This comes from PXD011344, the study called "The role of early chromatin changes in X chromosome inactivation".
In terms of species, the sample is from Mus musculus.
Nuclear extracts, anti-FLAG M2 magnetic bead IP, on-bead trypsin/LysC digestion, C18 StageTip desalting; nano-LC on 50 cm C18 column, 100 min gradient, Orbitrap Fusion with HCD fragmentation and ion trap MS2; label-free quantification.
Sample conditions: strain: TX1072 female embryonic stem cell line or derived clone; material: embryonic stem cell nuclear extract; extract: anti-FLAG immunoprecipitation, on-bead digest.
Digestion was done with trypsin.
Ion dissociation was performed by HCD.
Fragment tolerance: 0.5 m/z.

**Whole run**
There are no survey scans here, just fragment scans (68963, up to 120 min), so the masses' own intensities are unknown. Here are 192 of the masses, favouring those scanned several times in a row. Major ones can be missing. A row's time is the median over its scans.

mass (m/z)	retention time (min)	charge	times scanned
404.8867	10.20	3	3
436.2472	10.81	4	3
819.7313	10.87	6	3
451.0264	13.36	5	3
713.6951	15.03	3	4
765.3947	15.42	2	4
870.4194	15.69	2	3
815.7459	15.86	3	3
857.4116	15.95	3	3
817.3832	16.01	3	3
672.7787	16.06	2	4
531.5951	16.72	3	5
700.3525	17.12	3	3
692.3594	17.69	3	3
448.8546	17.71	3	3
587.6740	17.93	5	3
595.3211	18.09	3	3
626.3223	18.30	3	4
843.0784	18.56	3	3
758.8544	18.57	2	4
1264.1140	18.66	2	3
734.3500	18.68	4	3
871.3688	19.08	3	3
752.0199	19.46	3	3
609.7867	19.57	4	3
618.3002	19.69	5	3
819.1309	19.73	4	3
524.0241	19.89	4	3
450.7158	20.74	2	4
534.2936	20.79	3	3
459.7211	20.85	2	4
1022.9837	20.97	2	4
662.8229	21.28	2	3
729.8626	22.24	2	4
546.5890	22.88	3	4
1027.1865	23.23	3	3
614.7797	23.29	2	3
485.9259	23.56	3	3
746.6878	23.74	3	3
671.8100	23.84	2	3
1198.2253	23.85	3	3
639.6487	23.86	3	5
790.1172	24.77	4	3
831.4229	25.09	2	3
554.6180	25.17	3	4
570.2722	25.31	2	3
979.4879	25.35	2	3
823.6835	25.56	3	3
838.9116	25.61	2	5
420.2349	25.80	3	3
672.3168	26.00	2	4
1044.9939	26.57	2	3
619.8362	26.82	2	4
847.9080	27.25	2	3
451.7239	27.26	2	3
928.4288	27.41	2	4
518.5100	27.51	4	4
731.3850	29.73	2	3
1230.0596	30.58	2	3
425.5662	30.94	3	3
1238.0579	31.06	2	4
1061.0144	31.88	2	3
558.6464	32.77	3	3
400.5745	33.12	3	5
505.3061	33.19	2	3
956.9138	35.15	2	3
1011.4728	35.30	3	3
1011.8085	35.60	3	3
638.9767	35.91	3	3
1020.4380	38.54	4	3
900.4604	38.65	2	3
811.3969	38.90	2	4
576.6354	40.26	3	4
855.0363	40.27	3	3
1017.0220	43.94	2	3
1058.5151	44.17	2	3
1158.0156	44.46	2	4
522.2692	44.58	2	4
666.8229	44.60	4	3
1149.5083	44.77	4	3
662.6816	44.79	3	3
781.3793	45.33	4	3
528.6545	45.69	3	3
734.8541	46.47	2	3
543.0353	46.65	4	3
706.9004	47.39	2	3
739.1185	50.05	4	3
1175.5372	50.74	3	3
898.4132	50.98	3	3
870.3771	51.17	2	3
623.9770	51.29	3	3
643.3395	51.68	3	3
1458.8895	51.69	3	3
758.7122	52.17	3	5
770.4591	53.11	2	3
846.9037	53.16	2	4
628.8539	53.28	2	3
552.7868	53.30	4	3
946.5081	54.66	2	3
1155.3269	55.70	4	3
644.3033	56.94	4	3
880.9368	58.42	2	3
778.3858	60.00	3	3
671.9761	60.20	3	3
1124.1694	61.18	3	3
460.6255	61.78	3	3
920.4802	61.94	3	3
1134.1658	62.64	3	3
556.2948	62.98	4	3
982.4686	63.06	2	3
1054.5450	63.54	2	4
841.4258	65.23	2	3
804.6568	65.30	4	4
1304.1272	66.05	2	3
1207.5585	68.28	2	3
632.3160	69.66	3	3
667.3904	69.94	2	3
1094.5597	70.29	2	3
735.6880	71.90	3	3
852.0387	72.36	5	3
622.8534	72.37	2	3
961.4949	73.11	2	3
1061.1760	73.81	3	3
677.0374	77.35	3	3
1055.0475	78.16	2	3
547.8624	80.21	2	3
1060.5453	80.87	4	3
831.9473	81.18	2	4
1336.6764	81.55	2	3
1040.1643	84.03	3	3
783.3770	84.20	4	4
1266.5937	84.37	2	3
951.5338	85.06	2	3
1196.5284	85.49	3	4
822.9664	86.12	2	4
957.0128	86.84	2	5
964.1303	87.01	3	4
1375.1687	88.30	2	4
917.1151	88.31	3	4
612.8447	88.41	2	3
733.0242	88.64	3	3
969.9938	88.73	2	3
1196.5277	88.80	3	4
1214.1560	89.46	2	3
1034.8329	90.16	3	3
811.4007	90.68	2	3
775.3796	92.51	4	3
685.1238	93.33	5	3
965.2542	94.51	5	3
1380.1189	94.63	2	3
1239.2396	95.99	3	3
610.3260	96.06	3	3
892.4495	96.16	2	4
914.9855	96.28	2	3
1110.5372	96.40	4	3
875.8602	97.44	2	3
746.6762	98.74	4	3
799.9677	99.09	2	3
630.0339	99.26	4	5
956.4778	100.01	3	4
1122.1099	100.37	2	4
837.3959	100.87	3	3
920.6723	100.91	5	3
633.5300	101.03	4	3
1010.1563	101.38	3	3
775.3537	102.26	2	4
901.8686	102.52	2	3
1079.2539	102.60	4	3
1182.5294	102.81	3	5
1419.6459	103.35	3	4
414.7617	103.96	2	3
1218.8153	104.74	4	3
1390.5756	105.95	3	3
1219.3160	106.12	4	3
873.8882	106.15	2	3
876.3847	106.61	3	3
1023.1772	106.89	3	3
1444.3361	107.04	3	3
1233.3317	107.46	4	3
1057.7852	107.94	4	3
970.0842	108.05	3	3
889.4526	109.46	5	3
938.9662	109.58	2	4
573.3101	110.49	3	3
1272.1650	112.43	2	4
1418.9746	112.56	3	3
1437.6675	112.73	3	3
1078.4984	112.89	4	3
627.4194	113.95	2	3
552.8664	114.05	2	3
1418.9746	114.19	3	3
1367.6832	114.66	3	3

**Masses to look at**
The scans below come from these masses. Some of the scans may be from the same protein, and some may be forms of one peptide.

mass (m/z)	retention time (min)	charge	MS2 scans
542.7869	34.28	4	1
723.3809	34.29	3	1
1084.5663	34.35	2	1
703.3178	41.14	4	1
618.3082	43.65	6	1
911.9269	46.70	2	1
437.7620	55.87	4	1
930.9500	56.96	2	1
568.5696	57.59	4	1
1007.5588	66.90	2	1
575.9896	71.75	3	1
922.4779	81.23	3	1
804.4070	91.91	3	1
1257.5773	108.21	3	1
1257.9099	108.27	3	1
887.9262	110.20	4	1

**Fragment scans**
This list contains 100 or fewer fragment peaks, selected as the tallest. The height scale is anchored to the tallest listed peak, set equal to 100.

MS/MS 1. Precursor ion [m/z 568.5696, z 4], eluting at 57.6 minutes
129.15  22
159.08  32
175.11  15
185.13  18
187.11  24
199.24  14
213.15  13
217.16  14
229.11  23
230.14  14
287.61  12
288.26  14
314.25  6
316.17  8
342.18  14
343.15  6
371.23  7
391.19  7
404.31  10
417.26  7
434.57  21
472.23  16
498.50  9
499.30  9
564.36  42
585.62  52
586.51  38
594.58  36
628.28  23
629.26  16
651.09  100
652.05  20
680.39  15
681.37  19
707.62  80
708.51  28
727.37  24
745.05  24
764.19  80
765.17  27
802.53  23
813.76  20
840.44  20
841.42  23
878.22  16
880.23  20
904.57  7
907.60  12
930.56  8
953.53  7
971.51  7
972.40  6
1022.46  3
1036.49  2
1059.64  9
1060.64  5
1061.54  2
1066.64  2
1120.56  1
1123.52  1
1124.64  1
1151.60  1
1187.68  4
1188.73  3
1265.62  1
Ions assigned:
y1 +R 175.11
y3 +KT 404.31
y5++ +GI 287.61
y7 +LD 802.53
y8 +K 930.56
y9 +E 1059.64
y10 +Q 1187.68
y10++ 594.58
y11++ +I 651.09
y11+++ 434.57
y12++ +L 707.62
y12+++ 472.23
y13++ +L 764.19
y14++ +V 813.76
b9 971.51
b2-NH3 213.15
b3-NH3 314.25
b4-NH3 371.23
b6-H2O 628.28
b7-H2O 727.37
b8-NH3 841.42
b9-H2O 953.53
b10-H2O 1066.64
y10-H2O++ or y15+++ 585.62
b8-H2O or b15-H2O++ 840.44
y15++ or b16++ 878.22
parent-H2O++++ 564.36
y9 isotope 1060.64
y10 isotope 1188.73
Candidate: QTTGEEVLLIQEKLDGIKTR, 99%
Source protein: Microtubule-actin cross-linking factor 1, isoforms 1/2/3/4 (Macf1, Q9QXZ0)

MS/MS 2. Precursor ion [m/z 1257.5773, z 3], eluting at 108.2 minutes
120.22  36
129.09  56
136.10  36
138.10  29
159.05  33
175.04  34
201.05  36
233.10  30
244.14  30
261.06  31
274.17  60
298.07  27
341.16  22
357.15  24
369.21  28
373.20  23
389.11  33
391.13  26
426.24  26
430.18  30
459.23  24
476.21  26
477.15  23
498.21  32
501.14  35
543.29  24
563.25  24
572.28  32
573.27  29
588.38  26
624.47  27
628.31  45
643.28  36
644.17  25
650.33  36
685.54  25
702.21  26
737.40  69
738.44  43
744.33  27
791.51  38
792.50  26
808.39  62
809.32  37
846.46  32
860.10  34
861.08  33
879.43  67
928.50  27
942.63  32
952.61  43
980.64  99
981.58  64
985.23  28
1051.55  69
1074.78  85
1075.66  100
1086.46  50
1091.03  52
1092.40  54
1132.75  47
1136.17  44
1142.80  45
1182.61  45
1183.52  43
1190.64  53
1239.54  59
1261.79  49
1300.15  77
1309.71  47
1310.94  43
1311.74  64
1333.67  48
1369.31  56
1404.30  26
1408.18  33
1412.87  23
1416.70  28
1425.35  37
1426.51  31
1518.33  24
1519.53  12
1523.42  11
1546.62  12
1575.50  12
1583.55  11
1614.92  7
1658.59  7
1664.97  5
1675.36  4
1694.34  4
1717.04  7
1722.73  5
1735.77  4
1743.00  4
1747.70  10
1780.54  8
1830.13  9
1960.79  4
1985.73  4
Ions assigned:
y1 +R 175.04
y2 +V 274.17
y3 +D 389.11
y7 846.46
y10++ +SLQ(+0.98) 588.38
y17++ 952.61
y18 +G 1960.79
y20++ +GM 1074.78
y21++ +D 1132.75
y26++ 1425.35
y28++ +AD 1518.33
b2 +EM 261.06
b22++ 1190.64
a2 233.10
Imm-F 120.22
Candidate: EMFSQLADLDDELDGMGAIGRDTDSLQ(+0.98)SQIEDVR, 60%; else EMFSQ(+0.98)LADLDDELDGMGAIGRDTDSLQSQIEDVR, 15%
Source protein: Microtubule-actin cross-linking factor 1, isoforms 1/2/3/4 (Macf1, Q9QXZ0), if the peptide is right

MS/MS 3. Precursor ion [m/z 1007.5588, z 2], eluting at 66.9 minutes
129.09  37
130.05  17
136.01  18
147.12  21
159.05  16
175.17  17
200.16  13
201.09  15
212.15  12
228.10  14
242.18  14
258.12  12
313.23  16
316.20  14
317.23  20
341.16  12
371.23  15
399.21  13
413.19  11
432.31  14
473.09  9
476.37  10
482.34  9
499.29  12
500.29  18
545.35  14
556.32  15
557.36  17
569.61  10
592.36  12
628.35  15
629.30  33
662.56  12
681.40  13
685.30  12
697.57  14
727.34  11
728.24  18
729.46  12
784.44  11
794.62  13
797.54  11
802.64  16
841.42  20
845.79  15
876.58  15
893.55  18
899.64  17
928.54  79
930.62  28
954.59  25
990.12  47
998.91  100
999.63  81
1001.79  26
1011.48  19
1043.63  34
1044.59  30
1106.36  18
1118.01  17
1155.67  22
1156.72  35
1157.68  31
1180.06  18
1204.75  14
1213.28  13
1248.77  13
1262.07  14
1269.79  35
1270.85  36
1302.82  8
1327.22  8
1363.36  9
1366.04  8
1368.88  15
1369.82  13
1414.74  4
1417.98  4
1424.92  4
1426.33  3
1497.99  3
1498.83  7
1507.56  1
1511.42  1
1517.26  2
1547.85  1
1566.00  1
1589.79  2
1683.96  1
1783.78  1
Against scan 1, the neutral mass is about 257.15 Da lighter. Moved by the same mass: scan 1's y3 to 147.12 (y1 here), y7 to 545.35 (y5 here), y10 to 930.62 (y8 here).
Ions assigned:
y1 +K 147.12
y3 +GI 317.23
y4 +D 432.31
y5 +L 545.35
y8 +QEK 930.62
y9 +I 1043.63
y10 +L 1156.72
y11 +L 1269.79
y12 +V 1368.88
y13 +E 1497.99
y15 +GE 1683.96
y1-H2O 129.09
y2-H2O 242.18
y7-H2O 784.44
b2-H2O 212.15
b3-H2O 313.23
b4-NH3 371.23
b5-H2O 499.29
b5-NH3 500.29
b6-H2O 628.35
b6-NH3 629.30
b7-H2O 727.34
b7-NH3 728.24
b8-NH3 841.42
parent-H2O++ 998.91
y10 isotope 1157.68
y12 isotope 1369.82
Candidate: QTTGEEVLLIQEKLDGIK, 99%
Source protein: Microtubule-actin cross-linking factor 1, isoforms 1/2/3/4 (Macf1, Q9QXZ0)

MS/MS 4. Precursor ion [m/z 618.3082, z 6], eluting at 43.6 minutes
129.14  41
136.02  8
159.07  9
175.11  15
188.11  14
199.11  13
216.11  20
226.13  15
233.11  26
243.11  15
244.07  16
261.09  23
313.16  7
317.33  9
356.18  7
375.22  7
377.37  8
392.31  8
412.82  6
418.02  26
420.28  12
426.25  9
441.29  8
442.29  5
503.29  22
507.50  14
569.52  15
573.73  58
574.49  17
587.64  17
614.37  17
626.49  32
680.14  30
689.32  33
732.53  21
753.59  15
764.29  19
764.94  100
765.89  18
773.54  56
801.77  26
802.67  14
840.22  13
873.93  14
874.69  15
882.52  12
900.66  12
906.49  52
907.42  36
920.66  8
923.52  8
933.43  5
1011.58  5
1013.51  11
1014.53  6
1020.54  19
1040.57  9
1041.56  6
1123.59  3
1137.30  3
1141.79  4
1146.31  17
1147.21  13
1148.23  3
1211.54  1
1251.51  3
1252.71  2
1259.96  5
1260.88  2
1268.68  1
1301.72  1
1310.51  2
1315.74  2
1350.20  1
Ions assigned:
y1 +R 175.11
y6 753.59
y6++ 377.37
y7 +E 882.52
y8 +M 1013.51
y8++ 507.50
y10 +TH 1251.51
y10++ 626.49
y17+++ 689.32
y19++ +PE 1146.31
y22++ +GGL 1259.96
y22+++ 840.22
y23++ +T 1310.51
y23+++ 873.93
y24+++ +P 906.49
b2 +ME 261.09
b3 +N 375.22
b13 1301.72
y19-H2O++ 1137.30
b2-H2O 243.11
b20-H2O++ 1040.57
a2 233.11
y4 or b4 503.29
y8 isotope 1014.53
y10 isotope 1252.71
Candidate: MENQLSASKPTGGLPETAREQLDTHMELHSQLR, 90%
Source protein: Microtubule-actin cross-linking factor 1, isoforms 1/2/3/4 (Macf1, Q9QXZ0)

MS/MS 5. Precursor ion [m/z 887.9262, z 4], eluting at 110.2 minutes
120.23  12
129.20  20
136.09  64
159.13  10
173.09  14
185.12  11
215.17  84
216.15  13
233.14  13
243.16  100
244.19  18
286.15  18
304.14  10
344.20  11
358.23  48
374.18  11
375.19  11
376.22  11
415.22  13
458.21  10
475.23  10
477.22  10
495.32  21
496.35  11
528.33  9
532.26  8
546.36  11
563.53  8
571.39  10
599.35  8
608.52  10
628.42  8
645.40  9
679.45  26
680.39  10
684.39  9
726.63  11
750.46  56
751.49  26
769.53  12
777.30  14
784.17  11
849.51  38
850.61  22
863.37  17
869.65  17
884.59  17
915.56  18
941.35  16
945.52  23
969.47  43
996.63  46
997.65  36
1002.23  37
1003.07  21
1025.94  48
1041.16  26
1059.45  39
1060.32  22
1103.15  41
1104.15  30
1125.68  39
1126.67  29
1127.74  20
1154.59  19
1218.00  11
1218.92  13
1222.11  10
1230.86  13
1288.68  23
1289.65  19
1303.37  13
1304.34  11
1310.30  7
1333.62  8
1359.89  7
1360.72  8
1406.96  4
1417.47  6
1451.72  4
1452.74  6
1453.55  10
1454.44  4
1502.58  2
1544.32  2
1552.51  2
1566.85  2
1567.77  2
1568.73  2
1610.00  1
Ions assigned:
y3 +PNK 358.23
y4 +H 495.32
y5 +L 608.52
y6 +A 679.45
y7 +A 750.46
y8 +V 849.51
y9 +F 996.63
y10 +E 1125.68
y10++ 563.53
y11 +Y 1288.68
y12 +Y 1451.72
y12++ 726.63
y13 +D 1566.85
y13++ 784.17
y22++ 1303.37
y23++ +I 1359.89
y24++ +D 1417.47
y25++ +A 1452.74
y26++ +V 1502.58
y26+++ 1002.23
y27+++ +A 1025.94
y28+++ +T 1059.45
y29+++ +M 1103.15
b2 +LE 243.16
b3 +M 374.18
b4 +T 475.23
b5 +A 546.36
b6 +V 645.40
y1-H2O 129.20
y4-H2O 477.22
b5-H2O 528.33
a2 215.17
Imm-F 120.23
Imm-Y 136.09
y6 isotope 680.39
y7 isotope 751.49
y8 isotope 850.61
y9 isotope 997.65
y10 isotope 1126.67
y11 isotope 1289.65
y13 isotope 1567.77
Candidate: LEMTAVADIFDRDGDGYIDYYEFVAALHPNK, 99%
Source protein: Microtubule-actin cross-linking factor 1, isoforms 1/2/3/4 (Macf1, Q9QXZ0)

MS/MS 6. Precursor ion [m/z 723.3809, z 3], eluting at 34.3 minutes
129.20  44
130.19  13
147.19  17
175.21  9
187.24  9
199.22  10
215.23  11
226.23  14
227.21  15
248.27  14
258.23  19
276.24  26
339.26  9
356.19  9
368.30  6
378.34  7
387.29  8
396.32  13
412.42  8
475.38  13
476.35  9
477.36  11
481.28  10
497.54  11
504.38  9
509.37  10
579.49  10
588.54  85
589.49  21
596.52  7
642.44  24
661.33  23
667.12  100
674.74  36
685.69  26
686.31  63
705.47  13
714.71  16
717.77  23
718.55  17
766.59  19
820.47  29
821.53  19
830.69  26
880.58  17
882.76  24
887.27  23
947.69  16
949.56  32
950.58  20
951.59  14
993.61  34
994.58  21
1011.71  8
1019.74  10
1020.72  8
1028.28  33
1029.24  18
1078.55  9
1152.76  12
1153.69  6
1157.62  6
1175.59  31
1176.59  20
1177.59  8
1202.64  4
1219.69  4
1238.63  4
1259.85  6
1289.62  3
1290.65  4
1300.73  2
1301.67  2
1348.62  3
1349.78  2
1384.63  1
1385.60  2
Ions assigned:
y1 +K 147.19
y2 +E 276.24
y4 +VE 504.38
y7 +GKM 820.47
y8 +E 949.56
y8++ 475.38
y9 +E 1078.55
y10 +P 1175.59
y10++ 588.54
y11 +N 1289.62
y14++ +KEL 830.69
y15++ +L 887.27
y17+++ +PQ 667.12
y18++ +G 1028.28
b4 396.32
b5 +L 509.37
b9 993.61
b9++ 497.54
b11 +PE 1219.69
b12 +E 1348.62
b16++ 882.76
b18++ +EE 1011.71
y1-H2O 129.20
y2-H2O 258.23
y3-H2O 387.29
y10-H2O 1157.62
y10-H2O++ 579.49
b4-H2O 378.34
b11-NH3 1202.64
a4 368.30
b12++ or b18+++ 674.74
y13++ or b7 766.59
parent-H2O+++ 717.77
y7 isotope 821.53
y8 isotope 950.58
b9 isotope 994.58
y10 isotope 1176.59
b12 isotope 1349.78
Candidate: IGPQLKELNPEEGKMVEEK, 99%
Source protein: Microtubule-actin cross-linking factor 1, isoforms 1/2/3/4 (Macf1, Q9QXZ0)

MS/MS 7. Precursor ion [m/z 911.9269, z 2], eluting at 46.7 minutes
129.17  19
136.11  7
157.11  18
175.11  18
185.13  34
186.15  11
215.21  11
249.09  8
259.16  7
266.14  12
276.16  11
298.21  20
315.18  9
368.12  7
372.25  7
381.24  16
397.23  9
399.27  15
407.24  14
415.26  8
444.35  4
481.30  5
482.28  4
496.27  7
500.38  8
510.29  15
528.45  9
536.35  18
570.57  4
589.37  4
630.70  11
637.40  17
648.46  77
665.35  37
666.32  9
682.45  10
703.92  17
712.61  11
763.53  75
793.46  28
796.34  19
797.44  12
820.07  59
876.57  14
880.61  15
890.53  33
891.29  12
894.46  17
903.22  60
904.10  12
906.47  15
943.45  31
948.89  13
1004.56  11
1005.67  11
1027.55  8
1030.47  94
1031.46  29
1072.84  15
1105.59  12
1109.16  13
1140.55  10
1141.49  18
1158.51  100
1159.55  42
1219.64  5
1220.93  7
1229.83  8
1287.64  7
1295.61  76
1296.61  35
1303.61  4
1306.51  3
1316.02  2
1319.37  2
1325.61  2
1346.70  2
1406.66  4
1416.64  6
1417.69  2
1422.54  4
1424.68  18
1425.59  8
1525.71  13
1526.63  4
Ions assigned:
y1 +R 175.11
y2 +T 276.16
y3 +M 407.24
y4 +E 536.35
y6 +ME 796.34
y7 +F 943.45
y8 +S 1030.47
y9 +Q 1158.51
y10 +H 1295.61
y10++ 648.46
y11 +E 1424.68
y12 +T 1525.71
y12++ 763.53
y13++ +I 820.07
y14++ +L 876.57
b2 +AL 185.13
b3 +I 298.21
b4 +T 399.27
b5 +E 528.45
b7 +HQ 793.46
b7++ 397.23
b8 +S 880.61
b9 +F 1027.55
b11 +ME 1287.64
b12 +E 1416.64
y2-NH3 259.16
y11-H2O 1406.66
y11-H2O++ 703.92
b4-H2O 381.24
b5-H2O 510.29
a5 500.38
a6 637.40
a2 or y1-H2O 157.11
y5 or b6 665.35
b10-H2O or y9-H2O 1140.55
y9-NH3 or b10-NH3 1141.49
parent-H2O++ 903.22
y6 isotope 797.44
y8 isotope 1031.46
y9 isotope 1159.55
y10 isotope 1296.61
b12 isotope 1417.69
y11 isotope 1425.59
y12 isotope 1526.63
Candidate: ALITEHQSFMEEMTR, 99%
Source protein: Microtubule-actin cross-linking factor 1, isoforms 1/2/3/4 (Macf1, Q9QXZ0)

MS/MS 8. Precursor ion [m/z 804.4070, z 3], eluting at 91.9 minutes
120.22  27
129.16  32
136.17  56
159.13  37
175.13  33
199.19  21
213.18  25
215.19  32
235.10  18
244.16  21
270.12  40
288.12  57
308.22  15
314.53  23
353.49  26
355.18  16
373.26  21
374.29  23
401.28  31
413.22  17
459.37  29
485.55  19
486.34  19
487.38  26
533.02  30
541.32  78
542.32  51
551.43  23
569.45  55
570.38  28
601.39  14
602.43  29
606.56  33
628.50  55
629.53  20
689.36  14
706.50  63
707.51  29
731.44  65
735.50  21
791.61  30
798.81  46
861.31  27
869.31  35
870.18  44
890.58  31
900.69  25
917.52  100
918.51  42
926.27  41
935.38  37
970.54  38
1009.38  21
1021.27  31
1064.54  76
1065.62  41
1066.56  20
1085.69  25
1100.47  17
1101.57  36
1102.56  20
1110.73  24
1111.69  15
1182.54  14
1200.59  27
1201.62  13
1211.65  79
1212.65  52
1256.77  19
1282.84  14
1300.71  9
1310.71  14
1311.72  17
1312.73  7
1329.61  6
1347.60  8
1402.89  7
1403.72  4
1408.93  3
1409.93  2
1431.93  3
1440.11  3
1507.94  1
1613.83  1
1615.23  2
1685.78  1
Ions assigned:
y1 +R 175.13
y3 +KA 374.29
y4 +I 487.38
y5 +D 602.43
y6 +E 731.44
y7 +W 917.52
y7++ 459.37
y8 +F 1064.54
y8++ 533.02
y9 +F 1211.65
y9++ 606.56
y10 +V 1310.71
y16++ 1021.27
b8 970.54
b9 +M 1101.57
b9++ 551.43
b10 +V 1200.59
b11 +F 1347.60
b11-H2O 1329.61
a2 215.19
parent-H2O+++ 798.81
Imm-F 120.22
Imm-W 159.13
y7 isotope 918.51
y8 isotope 1065.62
b9 isotope 1102.56
b10 isotope 1201.62
y9 isotope 1212.65
Candidate: EIQDKLDQMVFFWEDIKAR, 99%
Source protein: Microtubule-actin cross-linking factor 1, isoforms 1/2/3/4 (Macf1, Q9QXZ0)

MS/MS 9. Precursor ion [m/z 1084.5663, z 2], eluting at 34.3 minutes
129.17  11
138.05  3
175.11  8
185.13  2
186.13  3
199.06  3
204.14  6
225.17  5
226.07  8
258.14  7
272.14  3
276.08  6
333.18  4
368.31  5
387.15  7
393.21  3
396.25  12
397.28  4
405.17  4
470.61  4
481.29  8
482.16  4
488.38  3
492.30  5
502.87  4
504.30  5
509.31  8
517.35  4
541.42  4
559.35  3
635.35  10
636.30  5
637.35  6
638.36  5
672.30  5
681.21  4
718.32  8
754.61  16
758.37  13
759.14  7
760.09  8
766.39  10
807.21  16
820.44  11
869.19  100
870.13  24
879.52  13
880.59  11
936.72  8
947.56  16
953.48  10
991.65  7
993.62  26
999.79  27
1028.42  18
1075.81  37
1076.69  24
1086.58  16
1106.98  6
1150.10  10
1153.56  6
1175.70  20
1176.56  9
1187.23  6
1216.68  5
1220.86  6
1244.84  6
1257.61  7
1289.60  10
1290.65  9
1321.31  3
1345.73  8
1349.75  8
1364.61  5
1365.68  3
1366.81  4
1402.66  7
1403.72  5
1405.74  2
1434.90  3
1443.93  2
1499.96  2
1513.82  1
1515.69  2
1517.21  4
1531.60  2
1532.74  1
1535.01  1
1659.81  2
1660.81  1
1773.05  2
The same neutral mass as scan 6, in a different charge state and at about the same time. Shared peaks include that scan's b5, b9, y2, y4, y7, y10, y11 and y18++.
Ions assigned:
y2 +EK 276.08
y3 +E 405.17
y4 +V 504.30
y5 +M 635.35
y7 +GK 820.44
y10 +PEE 1175.70
y11 +N 1289.60
y12 +L 1402.66
y14 +KE 1659.81
y15 +L 1773.05
y17++ +PQ 999.79
y18++ +G 1028.42
b4 396.25
b5 +L 509.31
b6 +K 637.35
b8 +EL 879.52
b9 +N 993.62
b13 1405.74
y1-H2O 129.17
y2-H2O 258.14
y3-H2O 387.15
y13-H2O 1513.82
b5-NH3 492.30
a4 368.31
a5 481.29
b7 or y13++ 766.39
parent-H2O++ 1075.81
b4 isotope 397.28
y5 isotope 636.30
y10 isotope 1176.56
y11 isotope 1290.65
y12 isotope 1403.72
y14 isotope 1660.81
Candidate: IGPQLKELNPEEGKMVEEK, 99%
Source protein: Microtubule-actin cross-linking factor 1, isoforms 1/2/3/4 (Macf1, Q9QXZ0)

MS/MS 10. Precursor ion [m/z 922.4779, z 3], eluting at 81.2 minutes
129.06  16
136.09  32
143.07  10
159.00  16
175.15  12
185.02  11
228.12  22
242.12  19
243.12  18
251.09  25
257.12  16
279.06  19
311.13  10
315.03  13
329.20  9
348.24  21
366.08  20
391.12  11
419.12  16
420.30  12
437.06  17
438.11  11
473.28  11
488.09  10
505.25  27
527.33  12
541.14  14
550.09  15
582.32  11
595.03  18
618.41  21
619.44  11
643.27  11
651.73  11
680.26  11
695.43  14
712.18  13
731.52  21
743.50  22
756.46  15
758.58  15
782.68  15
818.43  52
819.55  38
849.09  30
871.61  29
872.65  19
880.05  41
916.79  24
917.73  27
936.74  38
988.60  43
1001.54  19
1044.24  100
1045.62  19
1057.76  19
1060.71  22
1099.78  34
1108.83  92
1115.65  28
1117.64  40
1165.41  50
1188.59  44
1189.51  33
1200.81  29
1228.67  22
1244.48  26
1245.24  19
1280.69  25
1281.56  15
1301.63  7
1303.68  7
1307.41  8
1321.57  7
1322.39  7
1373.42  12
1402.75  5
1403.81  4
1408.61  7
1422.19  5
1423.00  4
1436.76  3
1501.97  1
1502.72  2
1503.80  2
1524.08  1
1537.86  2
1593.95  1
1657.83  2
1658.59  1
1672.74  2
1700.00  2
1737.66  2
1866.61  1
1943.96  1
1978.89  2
Ions assigned:
y1 +R 175.15
y3 +SE 391.12
y4 +N 505.25
y5 +L 618.41
y6 +L 731.52
y7 +S 818.43
y9 +AV 988.60
y10 +E 1117.64
y11 +Y 1280.69
y12 +Q 1408.61
b10 1115.65
b11 +I 1228.67
b15-H2O++ 880.05
Imm-Y 136.09
y5 isotope 619.44
y11 isotope 1281.56
Candidate: AVLQEKTECLIQQYEAVSLLNSER with an M+1 precursor, 85%; else AVLQEKTECLIQ(+0.98)QYEAVSLLNSER, 10%
Source protein: Microtubule-actin cross-linking factor 1, isoforms 1/2/3/4 (Macf1, Q9QXZ0)

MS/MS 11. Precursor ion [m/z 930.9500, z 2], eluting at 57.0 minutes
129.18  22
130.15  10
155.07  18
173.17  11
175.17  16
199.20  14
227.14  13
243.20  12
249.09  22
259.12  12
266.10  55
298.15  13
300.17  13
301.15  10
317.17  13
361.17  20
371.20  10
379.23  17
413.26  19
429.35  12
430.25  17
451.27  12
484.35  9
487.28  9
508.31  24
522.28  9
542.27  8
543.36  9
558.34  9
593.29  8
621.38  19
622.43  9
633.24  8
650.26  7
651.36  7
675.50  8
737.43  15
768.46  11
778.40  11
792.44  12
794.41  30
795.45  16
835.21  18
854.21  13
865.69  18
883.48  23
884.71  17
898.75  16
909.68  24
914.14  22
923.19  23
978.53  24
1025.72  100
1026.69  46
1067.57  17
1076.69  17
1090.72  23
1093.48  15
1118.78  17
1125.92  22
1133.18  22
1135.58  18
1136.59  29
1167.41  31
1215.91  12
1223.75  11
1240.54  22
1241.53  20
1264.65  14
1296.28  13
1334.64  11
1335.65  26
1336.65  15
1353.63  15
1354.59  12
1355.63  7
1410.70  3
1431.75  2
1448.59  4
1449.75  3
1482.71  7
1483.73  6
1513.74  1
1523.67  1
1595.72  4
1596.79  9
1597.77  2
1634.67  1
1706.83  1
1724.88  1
Ions assigned:
y4 451.27
y5 +A 522.28
y6 +Q 650.26
y7 +S 737.43
y8 +G 794.41
y10 +AL 978.53
y11 +D 1093.48
y12 +F 1240.54
y13 +I 1353.63
y14 +E 1482.71
y15 +L 1595.72
b2 +HQ 266.10
b3 +L 379.23
b4 +E 508.31
b5 +I 621.38
b6 +F 768.46
b7 +D 883.48
b9 +AL 1067.57
b13 1410.70
b14 +C 1513.74
y1-H2O 129.18
y2-H2O 243.20
y6-NH3 633.24
y13-H2O 1335.65
y16-NH3 1706.83
b2-NH3 249.09
b3-H2O 361.17
a5 593.29
b5 isotope 622.43
y8 isotope 795.45
y12 isotope 1241.53
y13 isotope 1354.59
y14 isotope 1483.73
Candidate: HQLEIFDALGSQACSNK, 99%
Source protein: Microtubule-actin cross-linking factor 1, isoforms 1/2/3/4 (Macf1, Q9QXZ0)

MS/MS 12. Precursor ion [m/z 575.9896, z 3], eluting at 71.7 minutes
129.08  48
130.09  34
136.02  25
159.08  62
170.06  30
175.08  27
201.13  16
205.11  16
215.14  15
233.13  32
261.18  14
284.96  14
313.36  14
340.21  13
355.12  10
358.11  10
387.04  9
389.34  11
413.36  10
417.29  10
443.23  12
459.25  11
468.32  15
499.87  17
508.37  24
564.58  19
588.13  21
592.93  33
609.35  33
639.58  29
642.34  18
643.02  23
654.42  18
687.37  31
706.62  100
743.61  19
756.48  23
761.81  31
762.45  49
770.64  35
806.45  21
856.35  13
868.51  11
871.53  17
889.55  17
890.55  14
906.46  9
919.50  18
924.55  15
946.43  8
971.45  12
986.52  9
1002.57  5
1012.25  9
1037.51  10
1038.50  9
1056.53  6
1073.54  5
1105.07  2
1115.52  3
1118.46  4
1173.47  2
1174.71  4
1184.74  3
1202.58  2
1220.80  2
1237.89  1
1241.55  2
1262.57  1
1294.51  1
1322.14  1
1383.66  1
Ions assigned:
y1 +R 175.08
y3 +RQ 459.25
y4 +E 588.13
y6++ +AL 387.04
y8++ +LL 499.87
y9 +W 1184.74
y9++ 592.93
y10++ +V 642.34
y11++ +Q 706.62
y12++ +Q 770.64
y7-NH3 868.51
b3 or y7++ 443.23
Imm-W 159.08
Candidate: WQQVWLLALERQR, 99%
Source protein: Microtubule-actin cross-linking factor 1, isoforms 1/2/3/4 (Macf1, Q9QXZ0)

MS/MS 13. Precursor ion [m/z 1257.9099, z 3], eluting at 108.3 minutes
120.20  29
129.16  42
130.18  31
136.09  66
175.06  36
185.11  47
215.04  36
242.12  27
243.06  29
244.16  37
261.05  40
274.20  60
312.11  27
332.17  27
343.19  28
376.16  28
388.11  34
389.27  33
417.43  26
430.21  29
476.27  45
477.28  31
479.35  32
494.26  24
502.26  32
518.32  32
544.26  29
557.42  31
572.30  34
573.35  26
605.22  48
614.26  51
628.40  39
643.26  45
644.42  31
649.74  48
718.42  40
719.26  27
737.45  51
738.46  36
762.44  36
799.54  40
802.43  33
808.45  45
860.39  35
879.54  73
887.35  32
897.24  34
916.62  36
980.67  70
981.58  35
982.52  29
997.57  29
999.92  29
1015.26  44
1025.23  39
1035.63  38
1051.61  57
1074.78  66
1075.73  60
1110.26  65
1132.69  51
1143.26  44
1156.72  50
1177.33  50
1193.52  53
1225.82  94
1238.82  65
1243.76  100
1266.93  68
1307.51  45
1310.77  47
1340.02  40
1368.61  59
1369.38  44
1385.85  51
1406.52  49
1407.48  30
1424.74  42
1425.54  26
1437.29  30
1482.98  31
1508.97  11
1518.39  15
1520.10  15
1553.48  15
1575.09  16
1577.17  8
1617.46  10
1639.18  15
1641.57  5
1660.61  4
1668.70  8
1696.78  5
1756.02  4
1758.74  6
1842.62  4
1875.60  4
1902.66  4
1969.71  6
Ions assigned:
y1 +R 175.06
y2 +V 274.20
y4 +ED 518.32
y21++ 1132.69
y25++ 1368.61
y27++ +DL 1482.98
y28++ +A 1518.39
y29++ +L 1575.09
y30++ +Q 1639.18
y32++ +FS 1756.02
b2 +EM 261.05
b5++ +FSQ 312.11
b9 1035.63
b2-H2O 243.06
Imm-F 120.20
Candidate: EMFSQLADLDDELDGMGAIGRDTDSLQ(+0.98)SQIEDVR with an M+1 precursor, 50%; else EMFSQLADLDDELDGMGAIGRDTDSLQSQ(+0.98)IEDVR with an M+1 precursor, 35%
Source protein: Microtubule-actin cross-linking factor 1, isoforms 1/2/3/4 (Macf1, Q9QXZ0)

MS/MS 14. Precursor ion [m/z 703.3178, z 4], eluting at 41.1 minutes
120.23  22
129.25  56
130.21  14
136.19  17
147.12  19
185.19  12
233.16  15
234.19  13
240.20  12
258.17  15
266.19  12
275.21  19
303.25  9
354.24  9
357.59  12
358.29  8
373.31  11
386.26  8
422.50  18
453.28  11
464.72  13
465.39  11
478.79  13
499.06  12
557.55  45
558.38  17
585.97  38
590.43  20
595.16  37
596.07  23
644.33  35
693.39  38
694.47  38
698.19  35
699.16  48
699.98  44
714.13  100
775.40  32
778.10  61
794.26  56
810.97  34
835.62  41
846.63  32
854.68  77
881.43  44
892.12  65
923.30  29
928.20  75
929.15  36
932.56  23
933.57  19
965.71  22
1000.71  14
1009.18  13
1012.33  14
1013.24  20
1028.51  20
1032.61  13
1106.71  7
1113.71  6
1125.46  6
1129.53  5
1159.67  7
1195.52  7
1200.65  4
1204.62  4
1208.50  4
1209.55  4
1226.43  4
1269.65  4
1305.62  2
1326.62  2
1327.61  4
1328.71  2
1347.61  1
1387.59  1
Ions assigned:
y1 +K 147.12
y2 +Q 275.21
y5 +GEE 590.43
y6 +C 693.39
y7 +T 794.26
y8 +S 881.43
y9 +F 1028.51
y15++ 854.68
y16++ +F 928.20
y19++ +DEL 1106.71
b2 +HK 266.19
b6 714.13
b6++ 357.59
b7++ +E 422.50
b8++ +L 478.79
b14++ 835.62
b14+++ 557.55
b15++ +I 892.12
b15+++ 595.16
b16++ +F 965.71
b16+++ 644.33
b17++ +S 1009.18
y2-NH3 258.17
y3-H2O 386.26
y14++ or y21+++ 810.97
parent-H2O++++ 699.16
Imm-F 120.23
Candidate: HKDSMDELFSHRGEIFSTCGEEQK, 99%
Source protein: Microtubule-actin cross-linking factor 1, isoforms 1/2/3/4 (Macf1, Q9QXZ0)

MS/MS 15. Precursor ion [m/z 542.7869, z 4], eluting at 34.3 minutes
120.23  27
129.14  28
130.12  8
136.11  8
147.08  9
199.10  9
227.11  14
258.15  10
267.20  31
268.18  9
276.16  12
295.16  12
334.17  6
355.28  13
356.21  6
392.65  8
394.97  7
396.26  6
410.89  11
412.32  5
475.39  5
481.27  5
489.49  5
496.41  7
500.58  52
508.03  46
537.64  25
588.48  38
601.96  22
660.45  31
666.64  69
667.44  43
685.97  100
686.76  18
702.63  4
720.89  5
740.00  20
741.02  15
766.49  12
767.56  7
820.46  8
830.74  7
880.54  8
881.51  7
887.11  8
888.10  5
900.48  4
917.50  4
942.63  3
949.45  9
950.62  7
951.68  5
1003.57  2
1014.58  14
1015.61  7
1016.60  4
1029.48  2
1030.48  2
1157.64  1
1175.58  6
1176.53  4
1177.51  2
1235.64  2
Same neutral mass as scan 9, at another charge and at about the same time. Shared peaks include scan 9's b4, y2, y7 and y10.
Ions assigned:
y1 +K 147.08
y2 +E 276.16
y7 820.46
y7++ 410.89
y8 +E 949.45
y8++ 475.39
y10 +PE 1175.58
y10++ 588.48
y10+++ 392.65
y14++ 830.74
y15++ +L 887.11
y18+++ +GPQ 685.97
b4 396.26
y1-H2O 129.14
y2-H2O 258.15
a5 481.27
y17+++ or b12-NH3++ 666.64
b7 or y13++ 766.49
y8 isotope 950.62
y10 isotope 1176.53
Candidate: IGPQLKELNPEEGKMVEEK, 99%
Source protein: Microtubule-actin cross-linking factor 1, isoforms 1/2/3/4 (Macf1, Q9QXZ0)

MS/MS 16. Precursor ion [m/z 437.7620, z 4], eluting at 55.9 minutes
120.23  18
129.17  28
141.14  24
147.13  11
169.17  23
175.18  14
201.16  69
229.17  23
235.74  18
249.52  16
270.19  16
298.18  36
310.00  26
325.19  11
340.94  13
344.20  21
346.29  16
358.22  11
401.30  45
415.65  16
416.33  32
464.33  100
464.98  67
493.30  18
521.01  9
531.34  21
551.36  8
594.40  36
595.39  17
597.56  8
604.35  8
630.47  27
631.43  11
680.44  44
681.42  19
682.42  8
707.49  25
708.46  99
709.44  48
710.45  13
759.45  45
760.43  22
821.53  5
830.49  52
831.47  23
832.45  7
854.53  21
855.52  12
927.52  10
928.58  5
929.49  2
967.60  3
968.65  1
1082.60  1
Ions assigned:
y1 +R 175.18
y3 +KI 416.33
y4 +D 531.34
y5 +V 630.47
y6 +E 759.45
y7 +A 830.49
y7++ 415.65
y8 +P 927.52
y8++ 464.33
y8+++ 310.00
y9++ +I 521.01
b2 +LR 270.19
b3 +M 401.30
b3++ 201.16
b5++ +PP 298.18
b6 +L 708.46
b7 +I 821.53
a6 680.44
y5 isotope 631.43
b6 isotope 709.44
y6 isotope 760.43
y7 isotope 831.47
y8 isotope 928.58
Candidate: LRMPPLIPAEVDKIR, 99%
Source protein: Microtubule-actin cross-linking factor 1, isoforms 1/2/3/4 (Macf1, Q9QXZ0)

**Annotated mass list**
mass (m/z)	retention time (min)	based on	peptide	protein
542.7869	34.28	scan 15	IGPQLKELNPEEGKMVEEK	Macf1
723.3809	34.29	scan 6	IGPQLKELNPEEGKMVEEK	Macf1
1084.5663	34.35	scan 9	IGPQLKELNPEEGKMVEEK	Macf1
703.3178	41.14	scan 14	HKDSMDELFSHRGEIFSTCGEEQK	Macf1
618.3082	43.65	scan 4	MENQLSASKPTGGLPETAREQLDTHMELHSQLR	Macf1
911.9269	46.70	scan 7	ALITEHQSFMEEMTR	Macf1
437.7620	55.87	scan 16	LRMPPLIPAEVDKIR	Macf1
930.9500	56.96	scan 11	HQLEIFDALGSQACSNK	Macf1
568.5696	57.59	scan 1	QTTGEEVLLIQEKLDGIKTR	Macf1
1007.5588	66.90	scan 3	QTTGEEVLLIQEKLDGIK	Macf1
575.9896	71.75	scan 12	WQQVWLLALERQR	Macf1
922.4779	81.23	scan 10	AVLQEKTECLIQQYEAVSLLNSER with an M+1 precursor	Macf1
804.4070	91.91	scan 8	EIQDKLDQMVFFWEDIKAR	Macf1
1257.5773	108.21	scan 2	EMFSQLADLDDELDGMGAIGRDTDSLQ(+0.98)SQIEDVR (uncertain)	Macf1, if the peptide is right
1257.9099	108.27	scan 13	EMFSQLADLDDELDGMGAIGRDTDSLQ(+0.98)SQIEDVR with an M+1 precursor (uncertain)	Macf1
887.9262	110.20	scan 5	LEMTAVADIFDRDGDGYIDYYEFVAALHPNK	Macf1

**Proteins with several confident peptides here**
- Scans 1, 3, 4, 5, 6, 7, 8, 9, 10, 11, 12, 13, 14, 15 and 16: 13 peptides of Microtubule-actin cross-linking factor 1, isoforms 1/2/3/4 (Macf1, Q9QXZ0). These scans cover residues 4995-5011, 5094-5127, 5482-5501, 5683-5730, 5802-5820, 5870-5884, 5929-5947, 6307-6339, 6874-6888, 6952-6964 and 7040-7070 of its 7354 residues. Scan 2 may belong here too.